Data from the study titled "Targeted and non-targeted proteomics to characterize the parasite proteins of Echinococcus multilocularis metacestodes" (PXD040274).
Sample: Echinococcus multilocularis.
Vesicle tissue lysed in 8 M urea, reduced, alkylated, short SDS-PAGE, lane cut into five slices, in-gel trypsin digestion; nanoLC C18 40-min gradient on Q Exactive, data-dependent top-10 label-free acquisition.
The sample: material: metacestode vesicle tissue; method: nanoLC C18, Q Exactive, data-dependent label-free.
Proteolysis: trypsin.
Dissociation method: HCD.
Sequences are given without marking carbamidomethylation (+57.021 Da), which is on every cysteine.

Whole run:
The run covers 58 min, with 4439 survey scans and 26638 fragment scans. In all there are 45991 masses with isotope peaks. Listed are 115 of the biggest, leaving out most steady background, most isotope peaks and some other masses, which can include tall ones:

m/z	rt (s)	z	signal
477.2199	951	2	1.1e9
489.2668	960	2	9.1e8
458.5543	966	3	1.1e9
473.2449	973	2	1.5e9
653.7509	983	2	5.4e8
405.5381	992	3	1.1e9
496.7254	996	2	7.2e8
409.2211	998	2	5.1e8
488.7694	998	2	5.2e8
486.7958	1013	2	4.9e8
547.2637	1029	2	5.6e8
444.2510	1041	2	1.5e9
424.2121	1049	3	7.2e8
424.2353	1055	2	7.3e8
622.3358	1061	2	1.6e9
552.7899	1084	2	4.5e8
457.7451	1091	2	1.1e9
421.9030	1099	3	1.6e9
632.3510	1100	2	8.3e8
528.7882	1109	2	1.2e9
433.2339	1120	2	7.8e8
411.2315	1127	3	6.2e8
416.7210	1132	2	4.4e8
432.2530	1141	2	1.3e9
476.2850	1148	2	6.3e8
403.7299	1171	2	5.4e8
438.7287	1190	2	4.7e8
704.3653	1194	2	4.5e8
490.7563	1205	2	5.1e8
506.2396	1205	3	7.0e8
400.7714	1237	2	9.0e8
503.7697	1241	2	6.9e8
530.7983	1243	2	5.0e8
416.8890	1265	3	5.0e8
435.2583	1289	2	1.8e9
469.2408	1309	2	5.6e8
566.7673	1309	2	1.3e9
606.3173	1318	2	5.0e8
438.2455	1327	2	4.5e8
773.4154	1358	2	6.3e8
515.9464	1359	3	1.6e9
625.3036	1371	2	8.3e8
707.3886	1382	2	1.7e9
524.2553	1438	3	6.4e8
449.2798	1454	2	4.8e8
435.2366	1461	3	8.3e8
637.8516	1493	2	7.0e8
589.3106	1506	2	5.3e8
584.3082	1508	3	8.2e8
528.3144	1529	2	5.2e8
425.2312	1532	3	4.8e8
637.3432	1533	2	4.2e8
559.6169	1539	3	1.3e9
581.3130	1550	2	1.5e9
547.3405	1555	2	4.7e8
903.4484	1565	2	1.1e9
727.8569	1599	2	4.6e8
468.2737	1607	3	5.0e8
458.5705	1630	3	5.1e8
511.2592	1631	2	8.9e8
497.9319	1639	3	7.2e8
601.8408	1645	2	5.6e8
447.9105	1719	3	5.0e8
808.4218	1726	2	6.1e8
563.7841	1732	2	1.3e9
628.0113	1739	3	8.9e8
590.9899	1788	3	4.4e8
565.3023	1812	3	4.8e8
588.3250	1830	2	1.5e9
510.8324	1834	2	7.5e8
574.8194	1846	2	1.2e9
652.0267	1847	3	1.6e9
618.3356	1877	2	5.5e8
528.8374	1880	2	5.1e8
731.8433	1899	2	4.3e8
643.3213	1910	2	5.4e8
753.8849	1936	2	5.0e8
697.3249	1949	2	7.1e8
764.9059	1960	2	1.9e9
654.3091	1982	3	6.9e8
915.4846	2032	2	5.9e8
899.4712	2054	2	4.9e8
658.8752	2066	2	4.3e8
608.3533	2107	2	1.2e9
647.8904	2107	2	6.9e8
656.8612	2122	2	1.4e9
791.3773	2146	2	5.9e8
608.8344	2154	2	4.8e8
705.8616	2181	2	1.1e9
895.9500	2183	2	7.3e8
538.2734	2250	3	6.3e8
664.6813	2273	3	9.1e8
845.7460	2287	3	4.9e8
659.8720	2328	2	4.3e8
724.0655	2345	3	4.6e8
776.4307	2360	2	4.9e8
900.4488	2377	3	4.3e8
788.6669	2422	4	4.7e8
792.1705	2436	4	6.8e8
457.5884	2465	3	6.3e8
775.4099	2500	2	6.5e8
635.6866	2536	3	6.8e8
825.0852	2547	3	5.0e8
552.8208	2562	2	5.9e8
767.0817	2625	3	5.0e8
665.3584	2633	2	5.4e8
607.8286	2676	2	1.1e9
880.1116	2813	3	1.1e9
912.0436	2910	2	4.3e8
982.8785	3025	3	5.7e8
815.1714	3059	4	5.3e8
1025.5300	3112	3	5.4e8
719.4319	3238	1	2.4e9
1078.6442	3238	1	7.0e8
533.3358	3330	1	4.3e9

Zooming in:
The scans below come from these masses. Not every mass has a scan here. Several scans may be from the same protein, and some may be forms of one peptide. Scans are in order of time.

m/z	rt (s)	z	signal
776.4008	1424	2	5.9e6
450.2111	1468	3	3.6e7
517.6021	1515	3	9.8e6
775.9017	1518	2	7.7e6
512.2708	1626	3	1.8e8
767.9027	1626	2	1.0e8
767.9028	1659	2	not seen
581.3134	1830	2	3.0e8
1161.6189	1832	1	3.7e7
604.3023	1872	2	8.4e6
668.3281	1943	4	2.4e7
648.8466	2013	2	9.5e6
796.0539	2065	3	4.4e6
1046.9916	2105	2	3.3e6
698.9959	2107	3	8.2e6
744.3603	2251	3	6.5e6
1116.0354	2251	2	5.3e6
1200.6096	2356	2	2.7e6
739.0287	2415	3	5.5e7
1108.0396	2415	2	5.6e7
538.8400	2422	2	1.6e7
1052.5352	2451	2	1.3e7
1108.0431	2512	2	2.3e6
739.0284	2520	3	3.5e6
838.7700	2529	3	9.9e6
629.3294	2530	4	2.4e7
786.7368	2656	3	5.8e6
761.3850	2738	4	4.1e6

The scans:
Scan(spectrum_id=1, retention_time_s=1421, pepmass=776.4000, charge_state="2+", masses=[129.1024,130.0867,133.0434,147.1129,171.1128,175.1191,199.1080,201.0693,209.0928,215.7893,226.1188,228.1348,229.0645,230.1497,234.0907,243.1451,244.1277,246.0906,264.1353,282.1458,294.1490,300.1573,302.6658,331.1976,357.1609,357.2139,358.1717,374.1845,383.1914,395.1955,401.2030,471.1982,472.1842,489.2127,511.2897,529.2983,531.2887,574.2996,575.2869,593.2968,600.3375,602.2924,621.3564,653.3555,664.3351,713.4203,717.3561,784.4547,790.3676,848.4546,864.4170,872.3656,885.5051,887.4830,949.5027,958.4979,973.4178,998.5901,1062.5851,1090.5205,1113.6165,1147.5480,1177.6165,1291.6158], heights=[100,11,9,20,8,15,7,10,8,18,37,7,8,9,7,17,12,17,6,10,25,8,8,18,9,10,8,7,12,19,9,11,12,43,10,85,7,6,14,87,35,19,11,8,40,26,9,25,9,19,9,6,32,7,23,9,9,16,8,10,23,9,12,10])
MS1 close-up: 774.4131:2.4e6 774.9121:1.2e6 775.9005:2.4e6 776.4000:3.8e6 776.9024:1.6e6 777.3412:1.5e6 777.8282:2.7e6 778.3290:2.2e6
Matched peaks:
y1	147.1129
y2	294.1490
y3	395.1955
y5	593.2968
y6	664.3351
y8	848.4546
y9	949.5027
y10	1062.5851
y11	1177.6165
y12(2+)	653.3555
b2	246.0906
b3	374.1845
b4	489.2127
b5	602.2924
b9	958.4979
y1-H2O	129.1024
y1-NH3	130.0867
y2-CH4SO	230.1497
y3-CH4SO	331.1976
y5-CH4SO	529.2983
y5-H2O	575.2869
y6-CH4SO	600.3375
y7-CH4SO	713.4203
y8-CH4SO	784.4547
y9-CH4SO	885.5051
y10-CH4SO	998.5901
y11-CH4SO	1113.6165
y12-CH4SO(2+)	621.3564
b2-NH3	229.0645
b3-NH3	357.1609
b4-H2O	471.1982
b4-NH3	472.1842
a5	574.2996
internal-PTT-H2O	282.1458
internal-PTT	300.1573
internal-KDL	357.2139
internal-NKD	358.1717
internal-DLTA	401.2030
Matches:
  MNKDLTALAPTTM[Oxidation]K at M+1 (almost certain)

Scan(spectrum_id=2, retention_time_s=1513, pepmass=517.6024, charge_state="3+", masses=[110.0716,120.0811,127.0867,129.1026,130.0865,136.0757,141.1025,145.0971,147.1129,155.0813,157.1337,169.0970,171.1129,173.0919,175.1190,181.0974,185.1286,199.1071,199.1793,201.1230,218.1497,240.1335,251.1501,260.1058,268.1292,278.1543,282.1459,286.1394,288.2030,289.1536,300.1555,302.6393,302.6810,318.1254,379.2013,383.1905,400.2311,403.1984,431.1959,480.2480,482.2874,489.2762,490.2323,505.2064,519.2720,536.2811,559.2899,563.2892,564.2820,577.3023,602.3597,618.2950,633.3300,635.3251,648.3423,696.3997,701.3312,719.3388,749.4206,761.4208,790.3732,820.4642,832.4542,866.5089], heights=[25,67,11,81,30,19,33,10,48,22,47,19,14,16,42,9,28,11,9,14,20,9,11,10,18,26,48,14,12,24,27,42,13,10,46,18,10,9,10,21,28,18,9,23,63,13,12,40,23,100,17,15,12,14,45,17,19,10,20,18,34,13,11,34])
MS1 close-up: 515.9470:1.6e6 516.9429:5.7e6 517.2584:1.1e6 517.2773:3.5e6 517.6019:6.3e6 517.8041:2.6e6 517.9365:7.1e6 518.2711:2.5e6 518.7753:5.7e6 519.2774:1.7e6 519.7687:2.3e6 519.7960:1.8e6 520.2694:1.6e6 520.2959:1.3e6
Matched peaks:
y1	147.1129
y2	278.1543
y3	379.2013
y4	480.2480
y5	577.3023
y5(2+)	289.1536
y6	648.3423
y7	761.4208
y8	832.4542
b4	505.2064
b5	618.2950
b6	719.3388
b7	790.3732
b10(2+)	536.2811
y1-H2O	129.1026
y1-NH3	130.0865
y3-H2O(2+)	181.0974
y5-H2O	559.2899
b6-H2O	701.3312
internal-PTT-H2O	282.1459
internal-PTT	300.1555
internal-PTTM	431.1959
Matches:
  M[Oxidation]NKDLTALAPTTMK (almost certain)

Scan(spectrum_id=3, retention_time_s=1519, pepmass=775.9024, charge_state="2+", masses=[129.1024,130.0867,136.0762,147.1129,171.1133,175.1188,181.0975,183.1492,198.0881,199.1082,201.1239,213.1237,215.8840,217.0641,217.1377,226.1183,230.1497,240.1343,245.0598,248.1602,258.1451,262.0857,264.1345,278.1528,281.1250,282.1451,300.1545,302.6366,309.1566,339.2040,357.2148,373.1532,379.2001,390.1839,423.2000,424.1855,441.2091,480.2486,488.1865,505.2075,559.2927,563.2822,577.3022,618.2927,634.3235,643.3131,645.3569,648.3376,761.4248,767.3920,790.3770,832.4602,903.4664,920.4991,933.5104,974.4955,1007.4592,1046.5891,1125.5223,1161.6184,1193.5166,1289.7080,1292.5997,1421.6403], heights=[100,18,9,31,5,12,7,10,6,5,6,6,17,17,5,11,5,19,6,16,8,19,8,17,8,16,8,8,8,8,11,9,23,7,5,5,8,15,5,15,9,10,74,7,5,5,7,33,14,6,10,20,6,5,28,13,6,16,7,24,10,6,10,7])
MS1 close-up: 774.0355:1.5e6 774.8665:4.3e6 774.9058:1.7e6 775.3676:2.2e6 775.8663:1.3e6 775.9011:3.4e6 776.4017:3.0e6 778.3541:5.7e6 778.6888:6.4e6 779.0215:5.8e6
The same neutral mass as scan 2, in a different charge state and at about the same time. Recurring here: scan 2's y1, y2, y3, y4, y5, y6, y7 and y8.
Matched peaks:
y1	147.1129
y2	278.1528
y3	379.2001
y4	480.2486
y5	577.3022
y6	648.3376
y7	761.4248
y8	832.4602
y9	933.5104
y10	1046.5891
y11	1161.6184
y12	1289.7080
y12(2+)	645.3569
b2	262.0857
b3	390.1839
b4	505.2075
b5	618.2927
b7	790.3770
b8	903.4664
b9	974.4955
y1-H2O	129.1024
y1-NH3	130.0867
y5-H2O	559.2927
b2-CH4SO	198.0881
b2-NH3	245.0598
b3-NH3	373.1532
b4-CH4SO	441.2091
b4-NH3	488.1865
p-NH3(2+)	767.3920
internal-PT-CO	171.1133
internal-PT-H2O	181.0975
internal-PT	199.1082
internal-PTT-H2O	282.1451
internal-PTT	300.1545
internal-KDL	357.2148
Matches:
  M[Oxidation]NKDLTALAPTTMK (almost certain)

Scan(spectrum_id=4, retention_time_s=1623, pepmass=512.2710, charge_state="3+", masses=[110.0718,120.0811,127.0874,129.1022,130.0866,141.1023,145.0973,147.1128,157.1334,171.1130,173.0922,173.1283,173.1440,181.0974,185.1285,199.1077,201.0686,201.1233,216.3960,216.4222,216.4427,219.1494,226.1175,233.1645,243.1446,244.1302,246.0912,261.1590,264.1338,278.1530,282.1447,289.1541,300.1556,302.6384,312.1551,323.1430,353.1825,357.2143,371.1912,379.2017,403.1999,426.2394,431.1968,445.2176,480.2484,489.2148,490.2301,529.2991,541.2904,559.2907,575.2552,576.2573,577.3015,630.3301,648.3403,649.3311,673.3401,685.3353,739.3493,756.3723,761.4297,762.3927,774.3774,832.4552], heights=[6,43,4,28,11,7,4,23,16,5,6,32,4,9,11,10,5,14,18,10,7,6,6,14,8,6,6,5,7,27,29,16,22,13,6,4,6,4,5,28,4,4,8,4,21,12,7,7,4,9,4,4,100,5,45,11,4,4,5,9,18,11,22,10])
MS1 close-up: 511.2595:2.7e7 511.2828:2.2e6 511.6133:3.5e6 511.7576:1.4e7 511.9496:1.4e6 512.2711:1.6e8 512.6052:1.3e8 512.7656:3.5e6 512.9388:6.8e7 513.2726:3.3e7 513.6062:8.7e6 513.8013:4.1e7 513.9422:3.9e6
Compared with scan 2, this peptide measures about 15.99 Da lighter. The peaks in common include that scan's y2, y3, y4, y5, y5(2+), y6, y7 and y8. Moved by the same mass: scan 2's b4 to 489.2148, b7 to 774.3774.
Matched peaks:
y1	147.1128
y2	278.1530
y3	379.2017
y4	480.2484
y5	577.3015
y5(2+)	289.1541
y6	648.3403
y7	761.4297
y8	832.4552
b2	246.0912
b4	489.2148
b7	774.3774
y1-H2O	129.1022
y1-NH3	130.0866
y3-H2O(2+)	181.0974
y5-H2O	559.2907
y6-H2O	630.3301
b6-H2O	685.3353
b7-H2O	756.3723
internal-TA-CO	145.0973
internal-AL-CO	157.1334
internal-PT-CO	171.1130
internal-TA	173.0922
internal-AL	185.1285
internal-PT	199.1077
internal-NK	243.1446
internal-KD	244.1302
internal-PTT-H2O	282.1447
internal-PTT	300.1556
internal-KDL	357.2143
internal-APTT	371.1912
internal-PTTM	431.1968
Matches:
  MNKDLTALAPTTMK (almost certain)

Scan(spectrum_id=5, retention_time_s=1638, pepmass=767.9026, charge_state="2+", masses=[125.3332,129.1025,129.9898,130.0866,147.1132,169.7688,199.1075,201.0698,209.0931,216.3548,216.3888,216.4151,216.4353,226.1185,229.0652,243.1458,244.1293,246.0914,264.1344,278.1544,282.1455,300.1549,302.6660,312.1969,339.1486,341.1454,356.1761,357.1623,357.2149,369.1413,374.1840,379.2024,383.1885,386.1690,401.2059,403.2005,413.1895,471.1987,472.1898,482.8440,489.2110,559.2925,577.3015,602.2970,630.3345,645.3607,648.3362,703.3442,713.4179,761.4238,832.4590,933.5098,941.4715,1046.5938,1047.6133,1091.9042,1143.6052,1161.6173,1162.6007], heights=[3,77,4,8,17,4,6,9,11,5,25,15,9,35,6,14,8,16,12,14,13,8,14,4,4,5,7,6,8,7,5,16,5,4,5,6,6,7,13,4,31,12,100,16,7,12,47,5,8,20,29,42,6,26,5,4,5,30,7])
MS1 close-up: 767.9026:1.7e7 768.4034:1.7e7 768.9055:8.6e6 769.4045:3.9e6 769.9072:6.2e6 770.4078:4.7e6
Same neutral mass as scan 4, at another charge and at about the same time. Recurring here: that scan's b4, y1, y2, y3, y5, y6, y7 and y8.
Matched peaks:
y1	147.1132
y2	278.1544
y3	379.2024
y5	577.3015
y6	648.3362
y7	761.4238
y8	832.4590
y9	933.5098
y10	1046.5938
y11	1161.6173
y12(2+)	645.3607
b2	246.0914
b3	374.1840
b4	489.2110
b5	602.2970
b6	703.3442
y1-H2O	129.1025
y1-NH3	130.0866
y5-H2O	559.2925
y6-H2O	630.3345
y11-H2O	1143.6052
b2-NH3	229.0652
b3-H2O	356.1761
b3-NH3	357.1623
b4-H2O	471.1987
b4-NH3	472.1898
b9-NH3	941.4715
internal-PT	199.1075
internal-NK	243.1458
internal-KD	244.1293
internal-PTT-H2O	282.1455
internal-PTT	300.1549
internal-KDL	357.2149
internal-DLTA	401.2059
Matches:
  MNKDLTALAPTTMK (almost certain)

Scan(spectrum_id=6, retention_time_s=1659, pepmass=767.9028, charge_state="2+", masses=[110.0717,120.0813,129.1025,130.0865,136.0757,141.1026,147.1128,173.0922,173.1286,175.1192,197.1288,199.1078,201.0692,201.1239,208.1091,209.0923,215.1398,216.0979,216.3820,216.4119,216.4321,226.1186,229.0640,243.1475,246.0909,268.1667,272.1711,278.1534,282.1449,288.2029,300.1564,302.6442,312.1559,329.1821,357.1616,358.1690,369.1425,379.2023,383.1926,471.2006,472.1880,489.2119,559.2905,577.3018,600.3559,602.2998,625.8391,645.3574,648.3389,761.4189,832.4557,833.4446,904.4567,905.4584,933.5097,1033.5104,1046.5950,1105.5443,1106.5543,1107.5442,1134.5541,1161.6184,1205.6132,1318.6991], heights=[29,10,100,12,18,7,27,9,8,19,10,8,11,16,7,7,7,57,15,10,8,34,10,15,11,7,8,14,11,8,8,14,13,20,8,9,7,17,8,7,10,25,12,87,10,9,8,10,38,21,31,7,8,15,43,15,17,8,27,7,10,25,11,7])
The same neutral mass as scan 4, at another charge. Recurring here: scan 4's b4, y1, y2, y3, y5, y6, y7 and y8.
Matched peaks:
y1	147.1128
y2	278.1534
y3	379.2023
y5	577.3018
y6	648.3389
y7	761.4189
y8	832.4557
y9	933.5097
y10	1046.5950
y11	1161.6184
y12(2+)	645.3574
b2	246.0909
b4	489.2119
b5	602.2998
y1-H2O	129.1025
y1-NH3	130.0865
y5-H2O	559.2905
b2-NH3	229.0640
b3-NH3	357.1616
b4-H2O	471.2006
b4-NH3	472.1880
internal-PTT-H2O	282.1449
internal-PTT	300.1564
Matches:
  MNKDLTALAPTTMK (almost certain)

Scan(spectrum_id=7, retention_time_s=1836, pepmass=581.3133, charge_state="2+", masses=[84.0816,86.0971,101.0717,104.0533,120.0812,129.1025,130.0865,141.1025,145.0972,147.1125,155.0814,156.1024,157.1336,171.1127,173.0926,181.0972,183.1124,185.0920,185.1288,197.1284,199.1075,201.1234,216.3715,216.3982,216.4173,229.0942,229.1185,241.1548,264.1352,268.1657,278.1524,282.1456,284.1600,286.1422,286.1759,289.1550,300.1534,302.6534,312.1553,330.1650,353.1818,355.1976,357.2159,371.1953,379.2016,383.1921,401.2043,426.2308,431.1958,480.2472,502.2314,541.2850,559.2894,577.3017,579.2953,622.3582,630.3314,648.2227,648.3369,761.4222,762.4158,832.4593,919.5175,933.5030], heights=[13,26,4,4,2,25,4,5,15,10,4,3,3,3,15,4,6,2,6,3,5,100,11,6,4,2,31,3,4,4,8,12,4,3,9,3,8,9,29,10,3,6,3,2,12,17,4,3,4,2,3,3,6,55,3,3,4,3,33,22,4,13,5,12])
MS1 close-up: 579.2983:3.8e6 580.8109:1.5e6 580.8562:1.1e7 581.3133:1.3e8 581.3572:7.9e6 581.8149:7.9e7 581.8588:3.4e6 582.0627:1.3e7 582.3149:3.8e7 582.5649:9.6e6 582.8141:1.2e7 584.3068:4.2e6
Against scan 5, the neutral mass is about 373.18 Da lighter. Shared peaks include that scan's y1, y2, y3, y5, y6, y7, y8 and y9. Moved by the same mass: scan 5's b5 to 229.1185 (b2 here), b6 to 330.1650 (b3 here).
Matched peaks:
y1	147.1125
y2	278.1524
y3	379.2016
y4	480.2472
y5	577.3017
y5(2+)	289.1550
y6	648.3369
y7	761.4222
y8	832.4593
y9	933.5030
b2	229.1185
b3	330.1650
b4	401.2043
y1-H2O	129.1025
y1-NH3	130.0865
y5-H2O	559.2894
y6-H2O	630.3314
b3-H2O	312.1553
b4-H2O	383.1921
a2	201.1234
internal-TA-CO	145.0972
internal-TA-H2O	155.0814
internal-AL-CO	157.1336
internal-PT-CO	171.1127
internal-TA	173.0926
internal-PT-H2O	181.0972
internal-AL	185.1288
internal-PT	199.1075
internal-LTA-H2O	268.1657
internal-PTT-H2O	282.1456
internal-LTA	286.1759
internal-PTT	300.1534
internal-TALA	357.2159
internal-APTT	371.1953
internal-PTTM	431.1958
K-NH3 immonium	84.0816
L/I immonium	86.0971
M immonium	104.0533
Matches:
  DLTALAPTTMK (almost certain)

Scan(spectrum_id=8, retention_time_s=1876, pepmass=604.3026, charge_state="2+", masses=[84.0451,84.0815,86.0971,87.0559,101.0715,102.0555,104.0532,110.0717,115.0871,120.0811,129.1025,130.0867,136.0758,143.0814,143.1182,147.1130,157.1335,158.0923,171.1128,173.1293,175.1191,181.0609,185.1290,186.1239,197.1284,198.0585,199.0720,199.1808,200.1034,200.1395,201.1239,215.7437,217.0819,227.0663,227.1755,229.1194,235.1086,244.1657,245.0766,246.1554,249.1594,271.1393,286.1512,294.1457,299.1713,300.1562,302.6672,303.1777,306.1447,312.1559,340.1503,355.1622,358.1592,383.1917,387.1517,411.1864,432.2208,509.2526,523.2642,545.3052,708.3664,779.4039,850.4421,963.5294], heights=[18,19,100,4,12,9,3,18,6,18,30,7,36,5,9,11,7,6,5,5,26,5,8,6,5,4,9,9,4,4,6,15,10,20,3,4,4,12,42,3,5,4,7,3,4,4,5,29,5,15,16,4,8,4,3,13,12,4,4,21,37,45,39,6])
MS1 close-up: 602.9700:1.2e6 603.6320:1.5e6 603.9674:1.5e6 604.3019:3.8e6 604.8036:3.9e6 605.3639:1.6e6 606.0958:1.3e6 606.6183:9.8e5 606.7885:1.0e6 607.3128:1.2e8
Matched peaks:
y1	175.1191
y2	303.1777
y3	432.2208
y4	545.3052
y5	708.3664
y6	779.4039
y7	850.4421
y8	963.5294
b2	245.0766
b3	358.1592
y1-NH3	158.0923
y2-NH3	286.1512
b2-H2O	227.0663
b3-H2O	340.1503
b4-H2O	411.1864
a1	102.0555
a2	217.0819
internal-AA-CO	115.0871
internal-AA	143.0814
internal-IA-CO	157.1335
internal-IA	185.1290
internal-DI-CO	201.1239
internal-DI	229.1194
internal-AY	235.1086
internal-DIA	300.1562
internal-AAY	306.1447
E-H2O immonium	84.0451
L/I immonium	86.0971
Q immonium	101.0715
Y immonium	136.0758
Matches:
  EDIAAYIEQR (almost certain)

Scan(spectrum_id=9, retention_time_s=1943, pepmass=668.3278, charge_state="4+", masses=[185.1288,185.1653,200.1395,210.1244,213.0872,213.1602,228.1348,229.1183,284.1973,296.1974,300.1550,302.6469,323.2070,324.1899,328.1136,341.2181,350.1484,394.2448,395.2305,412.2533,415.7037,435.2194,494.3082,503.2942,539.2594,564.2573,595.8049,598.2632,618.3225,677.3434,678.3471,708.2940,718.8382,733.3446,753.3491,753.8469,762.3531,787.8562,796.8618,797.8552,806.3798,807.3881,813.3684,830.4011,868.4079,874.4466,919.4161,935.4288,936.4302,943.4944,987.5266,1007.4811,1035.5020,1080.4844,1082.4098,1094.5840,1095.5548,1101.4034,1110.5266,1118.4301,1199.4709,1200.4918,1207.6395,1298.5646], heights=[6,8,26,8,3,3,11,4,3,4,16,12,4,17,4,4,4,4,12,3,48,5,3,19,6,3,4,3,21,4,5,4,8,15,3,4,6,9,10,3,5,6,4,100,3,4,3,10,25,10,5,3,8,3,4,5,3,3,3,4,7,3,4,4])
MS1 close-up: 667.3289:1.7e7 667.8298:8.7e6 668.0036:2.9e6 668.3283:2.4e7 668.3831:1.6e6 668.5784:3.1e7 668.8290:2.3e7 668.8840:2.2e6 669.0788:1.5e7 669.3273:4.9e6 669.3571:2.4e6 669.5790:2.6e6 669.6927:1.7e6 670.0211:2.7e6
Matched peaks:
y4	503.2942
y5	618.3225
y6	733.3446
y7	830.4011
y7(2+)	415.7037
y8	943.4944
y19(2+)	1080.4844
b2	228.1348
b3	341.2181
b4	412.2533
y7-NH3	813.3684
b2-H2O	210.1244
b3-H2O	323.2070
b3-NH3	324.1899
b4-H2O	394.2448
b4-NH3	395.2305
b10-H2O(2+)	539.2594
b11-H2O(2+)	595.8049
b13-H2O(2+)	718.8382
b14-H2O(2+)	762.3531
a2	200.1395
internal-IA	185.1288
internal-VI-CO	185.1653
internal-PD	213.0872
internal-VI	213.1602
internal-VIA	284.1973
internal-PDD	328.1136
Matches:
  QVIAVACDTHLMDSSVIPDDAKER (highly likely)

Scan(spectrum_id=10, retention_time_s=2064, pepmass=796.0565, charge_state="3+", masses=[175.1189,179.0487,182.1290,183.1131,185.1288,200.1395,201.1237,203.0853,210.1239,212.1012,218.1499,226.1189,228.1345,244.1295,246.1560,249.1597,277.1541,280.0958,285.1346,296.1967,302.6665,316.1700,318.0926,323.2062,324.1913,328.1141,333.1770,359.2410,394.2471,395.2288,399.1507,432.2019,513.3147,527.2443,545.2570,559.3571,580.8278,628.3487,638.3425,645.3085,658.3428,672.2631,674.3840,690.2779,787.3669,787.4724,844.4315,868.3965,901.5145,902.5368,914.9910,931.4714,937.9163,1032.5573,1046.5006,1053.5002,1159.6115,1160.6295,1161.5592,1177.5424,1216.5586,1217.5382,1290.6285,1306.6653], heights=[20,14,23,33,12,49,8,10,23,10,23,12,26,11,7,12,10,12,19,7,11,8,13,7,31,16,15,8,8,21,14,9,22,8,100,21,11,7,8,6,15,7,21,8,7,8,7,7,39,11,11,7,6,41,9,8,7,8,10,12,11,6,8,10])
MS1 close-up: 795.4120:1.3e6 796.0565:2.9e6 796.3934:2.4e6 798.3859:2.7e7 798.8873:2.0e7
Matched peaks:
y2	218.1499
y3	333.1770
y5	545.2570
y6	658.3428
y9	931.4714
y10	1046.5006
y11	1177.5424
y12	1290.6285
y17(2+)	937.9163
b2	228.1345
y2-NH3	201.1237
y5-H2O	527.2443
b2-H2O	210.1239
b3-H2O	323.2062
b3-NH3	324.1913
b4-H2O	394.2471
b4-NH3	395.2288
a2	200.1395
internal-PDD	328.1141
internal-PDDA	399.1507
Matches:
  QVIAVACDTHLMDSSVIPDDAK at M+1 (almost certain)

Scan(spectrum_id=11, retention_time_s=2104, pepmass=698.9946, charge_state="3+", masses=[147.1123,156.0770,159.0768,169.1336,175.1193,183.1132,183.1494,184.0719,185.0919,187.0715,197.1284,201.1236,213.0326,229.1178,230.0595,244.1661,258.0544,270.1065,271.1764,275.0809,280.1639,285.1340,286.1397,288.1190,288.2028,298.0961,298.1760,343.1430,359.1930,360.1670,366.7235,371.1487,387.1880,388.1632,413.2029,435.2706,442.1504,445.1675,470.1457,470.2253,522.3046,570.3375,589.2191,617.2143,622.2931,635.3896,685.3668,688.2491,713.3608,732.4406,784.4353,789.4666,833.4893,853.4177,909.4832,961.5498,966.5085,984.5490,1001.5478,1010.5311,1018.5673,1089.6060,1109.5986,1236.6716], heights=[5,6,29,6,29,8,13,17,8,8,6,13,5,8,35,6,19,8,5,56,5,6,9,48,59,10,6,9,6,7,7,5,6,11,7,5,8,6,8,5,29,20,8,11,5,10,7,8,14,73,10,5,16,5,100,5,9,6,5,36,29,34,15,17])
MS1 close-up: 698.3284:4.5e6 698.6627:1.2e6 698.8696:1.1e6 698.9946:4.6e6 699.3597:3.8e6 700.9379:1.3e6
Matched peaks:
y1	175.1193
y2	288.2028
y3	435.2706
y4	522.3046
y5	635.3896
y6	732.4406
y6(2+)	366.7235
y7	833.4893
y8	961.5498
y9	1018.5673
y10	1089.6060
y11	1236.6716
y15(2+)	853.4177
b2	275.0809
b3	388.1632
y2-NH3	271.1764
y9-NH3	1001.5478
b2-NH3	258.0544
a3	360.1670
internal-IS-H2O	183.1132
internal-IS	201.1236
internal-PIS-H2O	280.1639
internal-HF	285.1340
internal-IGD	286.1397
internal-CH	298.0961
internal-PIS	298.1760
internal-CHF	445.1675
internal-GDCH	470.1457
Matches:
  CNIGDCHFAGQTPISFIR at M+2 (almost certain)

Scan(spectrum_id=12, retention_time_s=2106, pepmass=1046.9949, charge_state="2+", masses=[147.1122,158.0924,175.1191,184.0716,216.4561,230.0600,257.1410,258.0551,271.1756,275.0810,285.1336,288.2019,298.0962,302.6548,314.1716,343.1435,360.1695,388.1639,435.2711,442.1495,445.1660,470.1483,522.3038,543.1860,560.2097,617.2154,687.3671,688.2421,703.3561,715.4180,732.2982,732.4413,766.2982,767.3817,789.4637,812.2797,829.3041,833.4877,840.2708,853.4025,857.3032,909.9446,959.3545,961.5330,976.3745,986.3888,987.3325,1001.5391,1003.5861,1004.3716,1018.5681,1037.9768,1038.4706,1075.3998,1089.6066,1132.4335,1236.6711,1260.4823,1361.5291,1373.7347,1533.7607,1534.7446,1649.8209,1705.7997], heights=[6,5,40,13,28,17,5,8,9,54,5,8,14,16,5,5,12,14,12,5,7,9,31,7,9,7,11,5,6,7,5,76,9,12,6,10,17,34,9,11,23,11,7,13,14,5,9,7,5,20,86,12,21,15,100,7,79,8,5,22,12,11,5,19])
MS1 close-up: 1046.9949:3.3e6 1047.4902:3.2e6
Matched peaks:
y1	175.1191
y2	288.2019
y3	435.2711
y4	522.3038
y6	732.4413
y7	833.4877
y8	961.5330
y9	1018.5681
y10	1089.6066
y11	1236.6711
y12	1373.7347
y12(2+)	687.3671
y13	1533.7607
y13(2+)	767.3817
y15	1705.7997
y15(2+)	853.4025
y16(2+)	909.9446
b2	275.0810
b3	388.1639
b5	560.2097
b7	857.3032
b8	1004.3716
b9	1075.3998
b10	1132.4335
b11	1260.4823
b12	1361.5291
y1-NH3	158.0924
y2-NH3	271.1756
y6-NH3	715.4180
y9-NH3	1001.5391
b2-NH3	258.0551
b5-NH3	543.1860
b7-NH3	840.2708
b8-NH3	987.3325
a3	360.1695
a7	829.3041
a8	976.3745
p-H2O(2+)	1037.9768
p-NH3(2+)	1038.4706
internal-HF-CO	257.1410
internal-HF	285.1336
internal-CH	298.0962
internal-CHF	445.1660
Matches:
  CNIGDCHFAGQTPISFIR (highly likely)

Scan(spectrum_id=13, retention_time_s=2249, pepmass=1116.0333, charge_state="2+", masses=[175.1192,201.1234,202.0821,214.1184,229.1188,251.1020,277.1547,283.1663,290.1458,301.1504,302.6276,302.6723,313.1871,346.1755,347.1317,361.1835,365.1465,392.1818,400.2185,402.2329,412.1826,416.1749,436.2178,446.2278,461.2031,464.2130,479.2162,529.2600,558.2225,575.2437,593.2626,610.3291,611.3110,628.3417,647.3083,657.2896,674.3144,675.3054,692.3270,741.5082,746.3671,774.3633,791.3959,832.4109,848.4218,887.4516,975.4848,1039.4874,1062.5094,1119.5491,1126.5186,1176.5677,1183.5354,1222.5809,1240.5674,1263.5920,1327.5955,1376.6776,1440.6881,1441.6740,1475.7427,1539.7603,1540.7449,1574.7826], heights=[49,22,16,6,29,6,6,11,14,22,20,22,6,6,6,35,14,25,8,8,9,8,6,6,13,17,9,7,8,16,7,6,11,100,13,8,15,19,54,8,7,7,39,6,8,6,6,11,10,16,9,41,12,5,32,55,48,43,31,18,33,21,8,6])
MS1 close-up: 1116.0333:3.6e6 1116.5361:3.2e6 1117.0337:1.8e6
Matched peaks:
y1	175.1192
y2	290.1458
y3	361.1835
y6	628.3417
y9	1039.4874
y10	1126.5186
y11	1183.5354
y12	1240.5674
y13	1327.5955
y15	1539.7603
b2	229.1188
b3	392.1818
b4	479.2162
b5	593.2626
b6	692.3270
b7	791.3959
y6-H2O	610.3291
y6-NH3	611.3110
y9-CH4SO	975.4848
y11-CH4SO	1119.5491
y12-CH4SO	1176.5677
y13-CH4SO	1263.5920
y14-CH4SO	1376.6776
y15-CH4SO	1475.7427
b4-H2O	461.2031
b5-H2O	575.2437
b6-H2O	674.3144
b6-NH3	675.3054
b7-NH3	774.3633
b8-NH3	887.4516
a2	201.1234
internal-SN	202.0821
internal-NV	214.1184
internal-YS	251.1020
internal-LY	277.1547
internal-SNV	301.1504
internal-NVV	313.1871
internal-YSN	365.1465
internal-SNVV	400.2185
internal-YSNV	464.2130
Matches:
  DLYSNVVLSGGSTM[Oxidation]YPGIADR (almost certain)

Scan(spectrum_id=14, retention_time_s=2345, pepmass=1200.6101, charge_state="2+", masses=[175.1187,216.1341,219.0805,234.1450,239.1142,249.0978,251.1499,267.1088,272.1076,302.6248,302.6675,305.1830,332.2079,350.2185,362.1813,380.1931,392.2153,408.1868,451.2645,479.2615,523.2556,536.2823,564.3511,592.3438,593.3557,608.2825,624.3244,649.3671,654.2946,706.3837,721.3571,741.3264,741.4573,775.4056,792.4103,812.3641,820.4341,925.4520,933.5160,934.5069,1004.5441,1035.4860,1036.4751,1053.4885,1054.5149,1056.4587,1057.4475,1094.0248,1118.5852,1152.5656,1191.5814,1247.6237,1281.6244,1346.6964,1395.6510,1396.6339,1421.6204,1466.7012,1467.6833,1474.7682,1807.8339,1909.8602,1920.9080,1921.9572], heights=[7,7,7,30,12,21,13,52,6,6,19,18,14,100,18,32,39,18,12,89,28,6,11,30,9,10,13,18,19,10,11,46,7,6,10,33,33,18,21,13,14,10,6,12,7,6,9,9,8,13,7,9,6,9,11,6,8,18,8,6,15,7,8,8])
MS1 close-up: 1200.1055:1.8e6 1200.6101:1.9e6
Matched peaks:
y2	234.1450
y3	305.1830
y4	392.2153
y5	523.2556
y6	654.2946
y7	741.3264
y8	812.3641
y9	925.4520
y10	1053.4885
y11	1152.5656
y12	1281.6244
y13	1395.6510
y14	1466.7012
y18	1807.8339
y21(2+)	1094.0248
b3	350.2185
b4	479.2615
b5	592.3438
b6	649.3671
b7	706.3837
b8	820.4341
b9	933.5160
b10	1004.5441
b11	1118.5852
b12	1247.6237
b12(2+)	624.3244
b13	1346.6964
b14	1474.7682
y2-H2O	216.1341
y10-H2O	1035.4860
y10-NH3	1036.4751
b3-H2O	332.2079
a4	451.2645
a5	564.3511
p-NH3(2+)	1191.5814
internal-SM	219.0805
internal-HE-CO	239.1142
internal-HE-H2O	249.0978
internal-LH	251.1499
internal-HE	267.1088
internal-LHE-H2O	362.1813
internal-LHE	380.1931
Matches:
  VLHELGGNIANEVQLASMMSASK at M+1 (almost certain)

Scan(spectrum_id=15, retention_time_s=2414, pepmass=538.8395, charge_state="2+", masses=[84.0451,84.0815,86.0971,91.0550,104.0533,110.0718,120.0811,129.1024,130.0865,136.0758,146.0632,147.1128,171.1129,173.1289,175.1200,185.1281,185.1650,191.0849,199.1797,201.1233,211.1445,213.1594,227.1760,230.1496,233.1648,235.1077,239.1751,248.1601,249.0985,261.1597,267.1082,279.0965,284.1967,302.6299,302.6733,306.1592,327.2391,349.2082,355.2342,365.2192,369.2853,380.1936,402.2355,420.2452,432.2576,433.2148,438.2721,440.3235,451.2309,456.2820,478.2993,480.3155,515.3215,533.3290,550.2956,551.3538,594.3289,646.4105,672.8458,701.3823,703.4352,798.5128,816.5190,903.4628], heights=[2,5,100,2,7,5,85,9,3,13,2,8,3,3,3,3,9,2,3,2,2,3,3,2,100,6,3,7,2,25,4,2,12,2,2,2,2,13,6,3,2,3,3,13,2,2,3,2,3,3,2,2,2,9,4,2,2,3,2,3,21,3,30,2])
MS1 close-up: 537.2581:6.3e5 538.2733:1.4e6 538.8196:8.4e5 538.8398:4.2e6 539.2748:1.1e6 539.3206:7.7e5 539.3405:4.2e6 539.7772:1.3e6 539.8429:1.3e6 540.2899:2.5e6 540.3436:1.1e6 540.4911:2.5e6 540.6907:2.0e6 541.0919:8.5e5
Matched peaks:
y1	147.1128
y2	248.1601
y3	349.2082
y4	420.2452
y5	533.3290
y6	646.4105
y7	703.4352
y8	816.5190
b2	261.1597
y1-H2O	129.1024
y1-NH3	130.0865
y2-H2O	230.1496
y4-H2O	402.2355
y5-H2O	515.3215
y8-H2O	798.5128
a2	233.1648
internal-LG	171.1129
internal-LA	185.1281
internal-IL-CO	199.1797
internal-IL	227.1760
internal-ILG	284.1967
internal-GLLA	355.2342
K-NH3 immonium	84.0815
L/I immonium	86.0971
F immonium	120.0811
Matches:
  FILGLLATTK (almost certain)

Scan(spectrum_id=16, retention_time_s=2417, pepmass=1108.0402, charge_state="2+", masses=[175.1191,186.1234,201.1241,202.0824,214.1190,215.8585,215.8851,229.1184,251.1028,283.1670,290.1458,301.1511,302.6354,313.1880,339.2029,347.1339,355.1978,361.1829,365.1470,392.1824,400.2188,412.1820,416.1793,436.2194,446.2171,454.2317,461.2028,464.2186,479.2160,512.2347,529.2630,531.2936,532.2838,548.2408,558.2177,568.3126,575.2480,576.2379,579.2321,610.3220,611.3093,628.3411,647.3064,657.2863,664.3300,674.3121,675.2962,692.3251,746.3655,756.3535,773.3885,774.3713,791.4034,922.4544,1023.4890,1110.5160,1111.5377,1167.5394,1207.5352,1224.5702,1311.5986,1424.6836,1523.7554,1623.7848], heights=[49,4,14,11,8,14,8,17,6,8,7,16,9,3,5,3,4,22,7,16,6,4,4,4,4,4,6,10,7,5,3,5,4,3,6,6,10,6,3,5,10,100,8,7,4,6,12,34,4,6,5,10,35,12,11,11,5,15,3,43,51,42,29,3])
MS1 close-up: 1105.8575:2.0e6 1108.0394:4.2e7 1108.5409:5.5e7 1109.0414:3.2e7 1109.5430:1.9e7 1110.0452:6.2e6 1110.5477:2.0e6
Compared with scan 13, the neutral mass is about 15.99 Da lighter. The peaks in common include scan 13's b2, b3, b4, b6, y1, y2, y3 and y6. Moved by the same mass: scan 13's y9 to 1023.4890, y10 to 1110.5160, y11 to 1167.5394, y12 to 1224.5702, y13 to 1311.5986.
Matched peaks:
y1	175.1191
y2	290.1458
y3	361.1829
y5	531.2936
y6	628.3411
y8	922.4544
y9	1023.4890
y10	1110.5160
y11	1167.5394
y12	1224.5702
y13	1311.5986
y15	1523.7554
b2	229.1184
b3	392.1824
b4	479.2160
b6	692.3251
b14	1424.6836
y6-NH3	611.3093
y12-NH3	1207.5352
b4-H2O	461.2028
b5-H2O	575.2480
b6-H2O	674.3121
b6-NH3	675.2962
b7-H2O	773.3885
b7-NH3	774.3713
a2	201.1241
a6	664.3300
internal-NV-CO	186.1234
internal-SN	202.0824
internal-NV	214.1190
internal-YS	251.1028
internal-SNV	301.1511
internal-NVV	313.1880
internal-PGIA	339.2029
internal-YSN-H2O	347.1339
internal-YSN	365.1470
internal-SNVV	400.2188
internal-PGIAD	454.2317
Matches:
  DLYSNVVLSGGSTMYPGIADR (almost certain)

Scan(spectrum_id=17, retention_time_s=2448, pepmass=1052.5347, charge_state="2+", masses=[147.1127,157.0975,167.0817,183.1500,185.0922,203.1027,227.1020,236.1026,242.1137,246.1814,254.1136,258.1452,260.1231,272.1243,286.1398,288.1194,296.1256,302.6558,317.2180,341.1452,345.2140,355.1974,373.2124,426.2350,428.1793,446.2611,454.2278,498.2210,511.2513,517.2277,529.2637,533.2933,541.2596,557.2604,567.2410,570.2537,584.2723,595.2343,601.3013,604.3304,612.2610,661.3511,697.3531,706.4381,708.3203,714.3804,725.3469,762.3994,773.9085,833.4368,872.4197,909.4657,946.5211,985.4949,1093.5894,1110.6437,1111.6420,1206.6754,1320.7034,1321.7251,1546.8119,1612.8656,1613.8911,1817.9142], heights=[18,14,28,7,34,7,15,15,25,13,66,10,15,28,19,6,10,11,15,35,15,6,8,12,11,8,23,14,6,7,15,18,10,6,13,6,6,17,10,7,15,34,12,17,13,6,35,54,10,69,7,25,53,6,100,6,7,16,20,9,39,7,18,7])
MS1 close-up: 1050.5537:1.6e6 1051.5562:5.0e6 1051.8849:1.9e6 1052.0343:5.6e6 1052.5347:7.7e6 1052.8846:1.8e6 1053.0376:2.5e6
Matched peaks:
y1	147.1127
y2	246.1814
y3	317.2180
y4	446.2611
y5	533.2933
y6	604.3304
y7	661.3511
y8	762.3994
y9	833.4368
y10	946.5211
y11	1093.5894
y12	1206.6754
y15	1546.8119
y15(2+)	773.9085
y18	1817.9142
y18(2+)	909.4657
b3	286.1398
b6	557.2604
a3	258.1452
a6	529.2637
internal-PS-CO	157.0975
internal-PS-H2O	167.0817
internal-PS	185.0922
internal-PE	227.1020
internal-PSS-H2O	254.1136
internal-PSS	272.1243
internal-ASE	288.1194
internal-PEN	341.1452
internal-GIPS	355.1974
internal-SPEN	428.1793
internal-PENI	454.2278
internal-PSSPE	498.2210
internal-PENIF	601.3013
internal-PSSPEN	612.2610
internal-PENIFL	714.3804
Matches:
  DGIPSSPENIFLATGASEAVK at M+1 (almost certain)

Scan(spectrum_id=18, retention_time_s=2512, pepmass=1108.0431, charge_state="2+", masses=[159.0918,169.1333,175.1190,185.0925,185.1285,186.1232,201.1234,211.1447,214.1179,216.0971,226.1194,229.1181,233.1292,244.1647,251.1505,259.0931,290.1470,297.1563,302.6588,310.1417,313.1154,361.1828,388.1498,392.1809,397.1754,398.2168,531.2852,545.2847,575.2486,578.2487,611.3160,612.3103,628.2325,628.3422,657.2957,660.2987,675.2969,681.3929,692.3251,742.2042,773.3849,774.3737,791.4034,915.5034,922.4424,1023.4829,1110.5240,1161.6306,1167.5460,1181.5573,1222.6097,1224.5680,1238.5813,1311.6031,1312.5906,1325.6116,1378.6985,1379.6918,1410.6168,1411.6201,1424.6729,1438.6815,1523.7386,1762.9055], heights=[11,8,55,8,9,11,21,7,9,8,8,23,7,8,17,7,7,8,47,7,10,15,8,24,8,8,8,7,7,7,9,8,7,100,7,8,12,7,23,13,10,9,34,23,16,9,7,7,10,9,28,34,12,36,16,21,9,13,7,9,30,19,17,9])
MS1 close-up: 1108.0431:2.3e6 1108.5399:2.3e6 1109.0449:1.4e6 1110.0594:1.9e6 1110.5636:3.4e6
Same precursor as scan 16, but 2 min later. Shared peaks include that scan's y6, y8, y9, y10, y11, y12, y13 and y15.
Matched peaks:
y1	175.1190
y2	290.1470
y3	361.1828
y5	531.2852
y6	628.3422
y8	922.4424
y9	1023.4829
y10	1110.5240
y11	1167.5460
y12	1224.5680
y13	1311.6031
y15	1523.7386
b2	229.1181
b3	392.1809
b6	692.3251
b14	1424.6729
y6-NH3	611.3160
b5-H2O	575.2486
b6-NH3	675.2969
b7-H2O	773.3849
b7-NH3	774.3737
a2	201.1234
internal-IA	185.1285
internal-NV-CO	186.1232
internal-NV	214.1179
Matches:
  DLYSNVVLSGGSTMYPGIADR (almost certain)

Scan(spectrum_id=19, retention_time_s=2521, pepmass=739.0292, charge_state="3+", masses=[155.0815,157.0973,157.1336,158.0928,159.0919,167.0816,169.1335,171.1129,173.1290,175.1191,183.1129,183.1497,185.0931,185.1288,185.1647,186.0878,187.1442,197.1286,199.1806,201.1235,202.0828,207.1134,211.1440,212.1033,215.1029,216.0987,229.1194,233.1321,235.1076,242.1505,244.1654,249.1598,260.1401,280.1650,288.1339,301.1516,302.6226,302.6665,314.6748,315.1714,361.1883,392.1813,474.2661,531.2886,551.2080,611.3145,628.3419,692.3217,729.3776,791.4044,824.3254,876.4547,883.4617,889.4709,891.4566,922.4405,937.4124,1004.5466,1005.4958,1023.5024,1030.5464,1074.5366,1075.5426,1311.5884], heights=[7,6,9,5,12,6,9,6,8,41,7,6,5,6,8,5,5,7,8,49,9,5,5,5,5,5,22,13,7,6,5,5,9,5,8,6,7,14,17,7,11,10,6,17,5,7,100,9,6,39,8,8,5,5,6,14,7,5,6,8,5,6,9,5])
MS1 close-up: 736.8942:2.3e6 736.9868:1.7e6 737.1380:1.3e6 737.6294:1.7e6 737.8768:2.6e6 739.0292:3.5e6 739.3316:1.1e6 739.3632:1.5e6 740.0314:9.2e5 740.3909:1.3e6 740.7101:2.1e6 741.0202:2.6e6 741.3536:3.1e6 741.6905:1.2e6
The same neutral mass as scan 16, in a different charge state, but 2 min later. Recurring here: scan 16's b6, y1, y3, y5, y6, y8, y9 and y13.
Matched peaks:
y1	175.1191
y3	361.1883
y4	474.2661
y5	531.2886
y6	628.3419
y6(2+)	314.6748
y8	922.4405
y9	1023.5024
y13	1311.5884
b2	229.1194
b3	392.1813
b6	692.3217
b7	791.4044
y1-NH3	158.0928
y6-NH3	611.3145
y9-H2O	1005.4958
a2	201.1235
internal-PG	155.0815
internal-IA-CO	157.1336
internal-GI	171.1129
internal-IA	185.1288
internal-SN	202.0828
internal-GIA	242.1505
internal-SNV	301.1516
Matches:
  DLYSNVVLSGGSTMYPGIADR (highly likely)

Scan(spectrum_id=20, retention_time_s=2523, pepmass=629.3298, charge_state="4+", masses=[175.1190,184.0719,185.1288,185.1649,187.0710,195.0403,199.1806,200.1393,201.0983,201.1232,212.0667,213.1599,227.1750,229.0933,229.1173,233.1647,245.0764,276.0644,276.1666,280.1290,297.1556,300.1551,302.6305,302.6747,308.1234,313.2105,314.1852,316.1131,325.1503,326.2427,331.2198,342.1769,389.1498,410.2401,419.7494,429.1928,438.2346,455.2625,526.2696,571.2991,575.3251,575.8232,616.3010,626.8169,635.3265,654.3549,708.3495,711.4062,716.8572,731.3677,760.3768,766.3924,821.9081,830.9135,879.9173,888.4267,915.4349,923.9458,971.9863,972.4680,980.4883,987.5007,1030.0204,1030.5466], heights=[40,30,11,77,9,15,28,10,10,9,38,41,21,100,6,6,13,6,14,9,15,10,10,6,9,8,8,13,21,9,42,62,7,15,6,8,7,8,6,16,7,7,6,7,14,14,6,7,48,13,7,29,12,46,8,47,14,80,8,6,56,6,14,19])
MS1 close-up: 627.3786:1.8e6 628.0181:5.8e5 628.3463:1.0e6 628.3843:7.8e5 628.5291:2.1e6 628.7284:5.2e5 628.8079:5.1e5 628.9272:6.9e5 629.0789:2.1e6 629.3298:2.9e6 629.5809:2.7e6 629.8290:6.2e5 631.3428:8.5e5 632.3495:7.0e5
Matched peaks:
y1	175.1190
y2	331.2198
y9(2+)	571.2991
y10(2+)	635.3265
y11(2+)	716.8572
y12(2+)	766.3924
y13(2+)	830.9135
y14(2+)	888.4267
y15(2+)	923.9458
y15(3+)	616.3010
y16(2+)	980.4883
y17(2+)	1030.0204
b2	229.0933
b3	342.1769
b4	455.2625
y2-H2O	313.2105
y4-NH3	526.2696
y6-NH3	760.3768
y8-NH3	987.5007
y10-NH3(2+)	626.8169
y11-NH3(2+)	708.3495
y13-H2O(2+)	821.9081
y14-NH3(2+)	879.9173
y15-NH3(2+)	915.4349
b2-NH3	212.0667
b3-NH3	325.1503
b4-NH3	438.2346
a2	201.0983
a3	314.1852
internal-LA	185.1288
internal-LV-CO	185.1649
internal-AD	187.0710
internal-LL-CO	199.1806
internal-EV-CO	201.1232
internal-LV	213.1599
internal-LL	227.1750
internal-EV	229.1173
internal-DE	245.0764
internal-LAD	300.1551
internal-ADE	316.1131
internal-LLV	326.2427
Matches:
  NNLLVLADEVYQHNIYAPDRR at M+1 (almost certain)

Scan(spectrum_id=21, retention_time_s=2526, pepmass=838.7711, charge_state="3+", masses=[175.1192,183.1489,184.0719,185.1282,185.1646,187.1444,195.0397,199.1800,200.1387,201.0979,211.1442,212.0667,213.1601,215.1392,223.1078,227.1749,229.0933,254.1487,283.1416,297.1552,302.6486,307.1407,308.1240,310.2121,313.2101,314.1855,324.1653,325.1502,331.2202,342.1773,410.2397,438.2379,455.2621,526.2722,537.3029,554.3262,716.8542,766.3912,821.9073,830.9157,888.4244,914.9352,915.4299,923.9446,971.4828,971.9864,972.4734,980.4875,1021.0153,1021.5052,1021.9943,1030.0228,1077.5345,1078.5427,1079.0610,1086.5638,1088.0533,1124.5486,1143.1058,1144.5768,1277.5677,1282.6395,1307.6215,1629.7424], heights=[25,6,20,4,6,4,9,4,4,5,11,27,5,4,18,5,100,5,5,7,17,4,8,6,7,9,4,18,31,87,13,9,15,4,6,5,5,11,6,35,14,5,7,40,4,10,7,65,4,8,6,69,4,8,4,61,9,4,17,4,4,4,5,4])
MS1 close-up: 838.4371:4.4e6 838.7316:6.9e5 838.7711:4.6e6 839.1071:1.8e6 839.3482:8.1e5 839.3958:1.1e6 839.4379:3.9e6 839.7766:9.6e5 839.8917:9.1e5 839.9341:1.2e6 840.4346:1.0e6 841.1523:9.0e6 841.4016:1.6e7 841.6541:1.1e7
Matched peaks:
y1	175.1192
y2	331.2202
y11(2+)	716.8542
y12(2+)	766.3912
y13(2+)	830.9157
y14(2+)	888.4244
y15(2+)	923.9446
y16(2+)	980.4875
y17(2+)	1030.0228
y18(2+)	1086.5638
y19(2+)	1143.1058
b2	229.0933
b3	342.1773
b4	455.2621
b5	554.3262
y2-H2O	313.2101
y4-NH3	526.2722
y13-H2O(2+)	821.9073
y15-H2O(2+)	914.9352
y15-NH3(2+)	915.4299
y16-H2O(2+)	971.4828
y17-H2O(2+)	1021.0153
y17-NH3(2+)	1021.5052
b2-NH3	212.0667
b3-H2O	324.1653
b3-NH3	325.1502
b4-NH3	438.2379
b5-NH3	537.3029
a2	201.0979
a3	314.1855
internal-LA	185.1282
internal-LV-CO	185.1646
internal-LL-CO	199.1800
internal-LV	213.1601
internal-LL	227.1749
y16-H2O(2+) isotope	971.9864
Matches:
  NNLLVLADEVYQHNIYAPDRR at M+1 (almost certain)

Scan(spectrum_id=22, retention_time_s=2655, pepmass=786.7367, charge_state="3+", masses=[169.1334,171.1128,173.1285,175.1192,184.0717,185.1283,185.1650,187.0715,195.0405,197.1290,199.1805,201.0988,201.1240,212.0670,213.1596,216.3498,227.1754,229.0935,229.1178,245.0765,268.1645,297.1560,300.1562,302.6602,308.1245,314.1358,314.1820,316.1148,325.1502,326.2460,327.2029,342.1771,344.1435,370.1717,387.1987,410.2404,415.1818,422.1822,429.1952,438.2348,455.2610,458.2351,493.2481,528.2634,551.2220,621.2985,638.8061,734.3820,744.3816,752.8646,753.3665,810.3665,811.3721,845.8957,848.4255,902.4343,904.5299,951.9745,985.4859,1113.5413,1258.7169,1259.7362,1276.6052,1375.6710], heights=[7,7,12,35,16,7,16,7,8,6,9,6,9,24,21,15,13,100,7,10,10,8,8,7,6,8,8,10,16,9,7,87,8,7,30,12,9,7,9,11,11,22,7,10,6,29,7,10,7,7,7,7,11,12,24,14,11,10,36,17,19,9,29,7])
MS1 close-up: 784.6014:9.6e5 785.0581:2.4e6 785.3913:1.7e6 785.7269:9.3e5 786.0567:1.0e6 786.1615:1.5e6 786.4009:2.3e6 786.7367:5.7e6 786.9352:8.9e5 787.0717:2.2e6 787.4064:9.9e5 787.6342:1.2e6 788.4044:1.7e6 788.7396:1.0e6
Matched peaks:
y1	175.1192
y3	387.1987
y4	458.2351
y5	621.2985
y6	734.3820
y7	848.4255
y8	985.4859
y8(2+)	493.2481
y9	1113.5413
y10	1276.6052
y10(2+)	638.8061
y11	1375.6710
y12(2+)	752.8646
y14(2+)	845.8957
y15(2+)	902.4343
y16(2+)	951.9745
b2	229.0935
b3	342.1771
b4	455.2610
y3-NH3	370.1717
b2-NH3	212.0670
b3-NH3	325.1502
b4-NH3	438.2348
a2	201.0988
a3	314.1820
internal-LA	185.1283
internal-LV-CO	185.1650
internal-AD	187.0715
internal-LL-CO	199.1805
internal-EV-CO	201.1240
internal-LV	213.1596
internal-LL	227.1754
internal-EV	229.1178
internal-DE	245.0765
internal-LAD	300.1562
internal-ADE	316.1148
internal-LLV	326.2460
internal-DEV	344.1435
internal-ADEV	415.1818
internal-LADE	429.1952
y12(2+) isotope	753.3665
Matches:
  NNLLVLADEVYQHNIYAPDR at M+1 (almost certain)

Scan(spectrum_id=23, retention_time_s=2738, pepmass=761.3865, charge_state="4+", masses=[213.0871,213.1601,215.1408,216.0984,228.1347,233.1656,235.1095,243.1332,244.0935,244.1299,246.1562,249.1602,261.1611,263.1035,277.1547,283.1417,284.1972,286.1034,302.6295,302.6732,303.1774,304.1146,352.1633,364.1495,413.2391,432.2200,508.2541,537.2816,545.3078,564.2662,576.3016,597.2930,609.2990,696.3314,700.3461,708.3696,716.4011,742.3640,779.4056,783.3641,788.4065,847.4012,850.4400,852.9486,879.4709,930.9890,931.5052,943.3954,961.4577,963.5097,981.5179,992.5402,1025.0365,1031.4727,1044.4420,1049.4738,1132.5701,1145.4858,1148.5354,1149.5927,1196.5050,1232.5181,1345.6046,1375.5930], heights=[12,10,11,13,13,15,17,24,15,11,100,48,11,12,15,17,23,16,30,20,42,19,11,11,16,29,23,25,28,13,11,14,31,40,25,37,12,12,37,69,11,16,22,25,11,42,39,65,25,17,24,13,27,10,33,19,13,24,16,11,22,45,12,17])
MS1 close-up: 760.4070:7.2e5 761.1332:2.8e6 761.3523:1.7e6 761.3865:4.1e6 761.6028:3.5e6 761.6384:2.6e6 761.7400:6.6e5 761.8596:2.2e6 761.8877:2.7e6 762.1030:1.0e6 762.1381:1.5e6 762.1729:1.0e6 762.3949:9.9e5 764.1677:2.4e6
Matched peaks:
y2	303.1774
y3	432.2200
y4	545.3078
y5	708.3696
y6	779.4056
y7	850.4400
y8	963.5097
y14(2+)	852.9486
y16(2+)	930.9890
y17(2+)	981.5179
y18(2+)	1025.0365
y20(2+)	1132.5701
b3	244.1299
b4-H2O	283.1417
b8-H2O	597.2930
b10-H2O	847.4012
b21-NH3(2+)	1031.4727
internal-VGA	228.1347
Matches:
  SVGGSVGAYSQSTGVELVREDIAAYIEQR at M+1 (highly likely)

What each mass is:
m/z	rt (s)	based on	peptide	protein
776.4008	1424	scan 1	MNKDLTALAPTTM[Oxidation]K at M+1	Actin cytoplasmic A3 (A0A068XX95)
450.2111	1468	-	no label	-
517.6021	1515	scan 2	M[Oxidation]NKDLTALAPTTMK	Actin cytoplasmic A3 (A0A068XX95)
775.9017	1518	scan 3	M[Oxidation]NKDLTALAPTTMK	Actin cytoplasmic A3 (A0A068XX95)
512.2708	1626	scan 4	MNKDLTALAPTTMK	Actin cytoplasmic A3 (A0A068XX95)
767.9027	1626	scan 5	MNKDLTALAPTTMK	Actin cytoplasmic A3 (A0A068XX95)
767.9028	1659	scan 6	MNKDLTALAPTTMK	Actin cytoplasmic A3 (A0A068XX95)
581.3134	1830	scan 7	DLTALAPTTMK	Actin cytoplasmic A3 (A0A068XX95)
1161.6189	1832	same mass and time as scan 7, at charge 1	DLTALAPTTMK	Actin cytoplasmic A3 (A0A068XX95)
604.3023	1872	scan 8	EDIAAYIEQR	alanine transaminase (A0A068Y5S3)
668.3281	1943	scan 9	QVIAVACDTHLMDSSVIPDDAKER	alanine transaminase (A0A068Y5S3)
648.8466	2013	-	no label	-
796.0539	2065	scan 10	QVIAVACDTHLMDSSVIPDDAK at M+1	alanine transaminase (A0A068Y5S3)
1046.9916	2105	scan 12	CNIGDCHFAGQTPISFIR	alanine transaminase (A0A068Y5S3)
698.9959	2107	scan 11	CNIGDCHFAGQTPISFIR at M+2	alanine transaminase (A0A068Y5S3)
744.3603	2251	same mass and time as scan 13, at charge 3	DLYSNVVLSGGSTM[Oxidation]YPGIADR	Actin cytoplasmic A3 (A0A068XX95)
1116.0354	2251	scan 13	DLYSNVVLSGGSTM[Oxidation]YPGIADR	Actin cytoplasmic A3 (A0A068XX95)
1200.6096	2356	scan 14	VLHELGGNIANEVQLASMMSASK at M+1	alanine transaminase (A0A068Y5S3)
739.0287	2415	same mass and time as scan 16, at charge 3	DLYSNVVLSGGSTMYPGIADR	Actin cytoplasmic A3 (A0A068XX95)
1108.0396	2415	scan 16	DLYSNVVLSGGSTMYPGIADR	Actin cytoplasmic A3 (A0A068XX95)
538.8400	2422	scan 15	FILGLLATTK	alanine transaminase (A0A068Y5S3)
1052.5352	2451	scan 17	DGIPSSPENIFLATGASEAVK at M+1	alanine transaminase (A0A068Y5S3)
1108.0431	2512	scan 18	DLYSNVVLSGGSTMYPGIADR	Actin cytoplasmic A3 (A0A068XX95)
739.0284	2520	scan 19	DLYSNVVLSGGSTMYPGIADR	Actin cytoplasmic A3 (A0A068XX95)
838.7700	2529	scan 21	NNLLVLADEVYQHNIYAPDRR at M+1	alanine transaminase (A0A068Y5S3)
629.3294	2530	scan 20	NNLLVLADEVYQHNIYAPDRR at M+1	alanine transaminase (A0A068Y5S3)
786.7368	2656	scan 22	NNLLVLADEVYQHNIYAPDR at M+1	alanine transaminase (A0A068Y5S3)
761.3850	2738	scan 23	SVGGSVGAYSQSTGVELVREDIAAYIEQR at M+1	alanine transaminase (A0A068Y5S3)

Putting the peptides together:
- Scans 1, 2, 3, 4, 5, 6, 7, 13, 16, 18 and 19: 3 peptides of Actin cytoplasmic A3 (EmuJ_000407200, A0A068XX95). These scans cover residues 292-326 of its 375 residues.
- Scans 8, 9, 10, 11, 12, 14, 15, 17, 20, 21, 22 and 23: 10 peptides of alanine transaminase (EmuJ_000475400, A0A068Y5S3). These scans cover residues 74-115, 122-181, 272-292 and 299-321 of its 539 residues.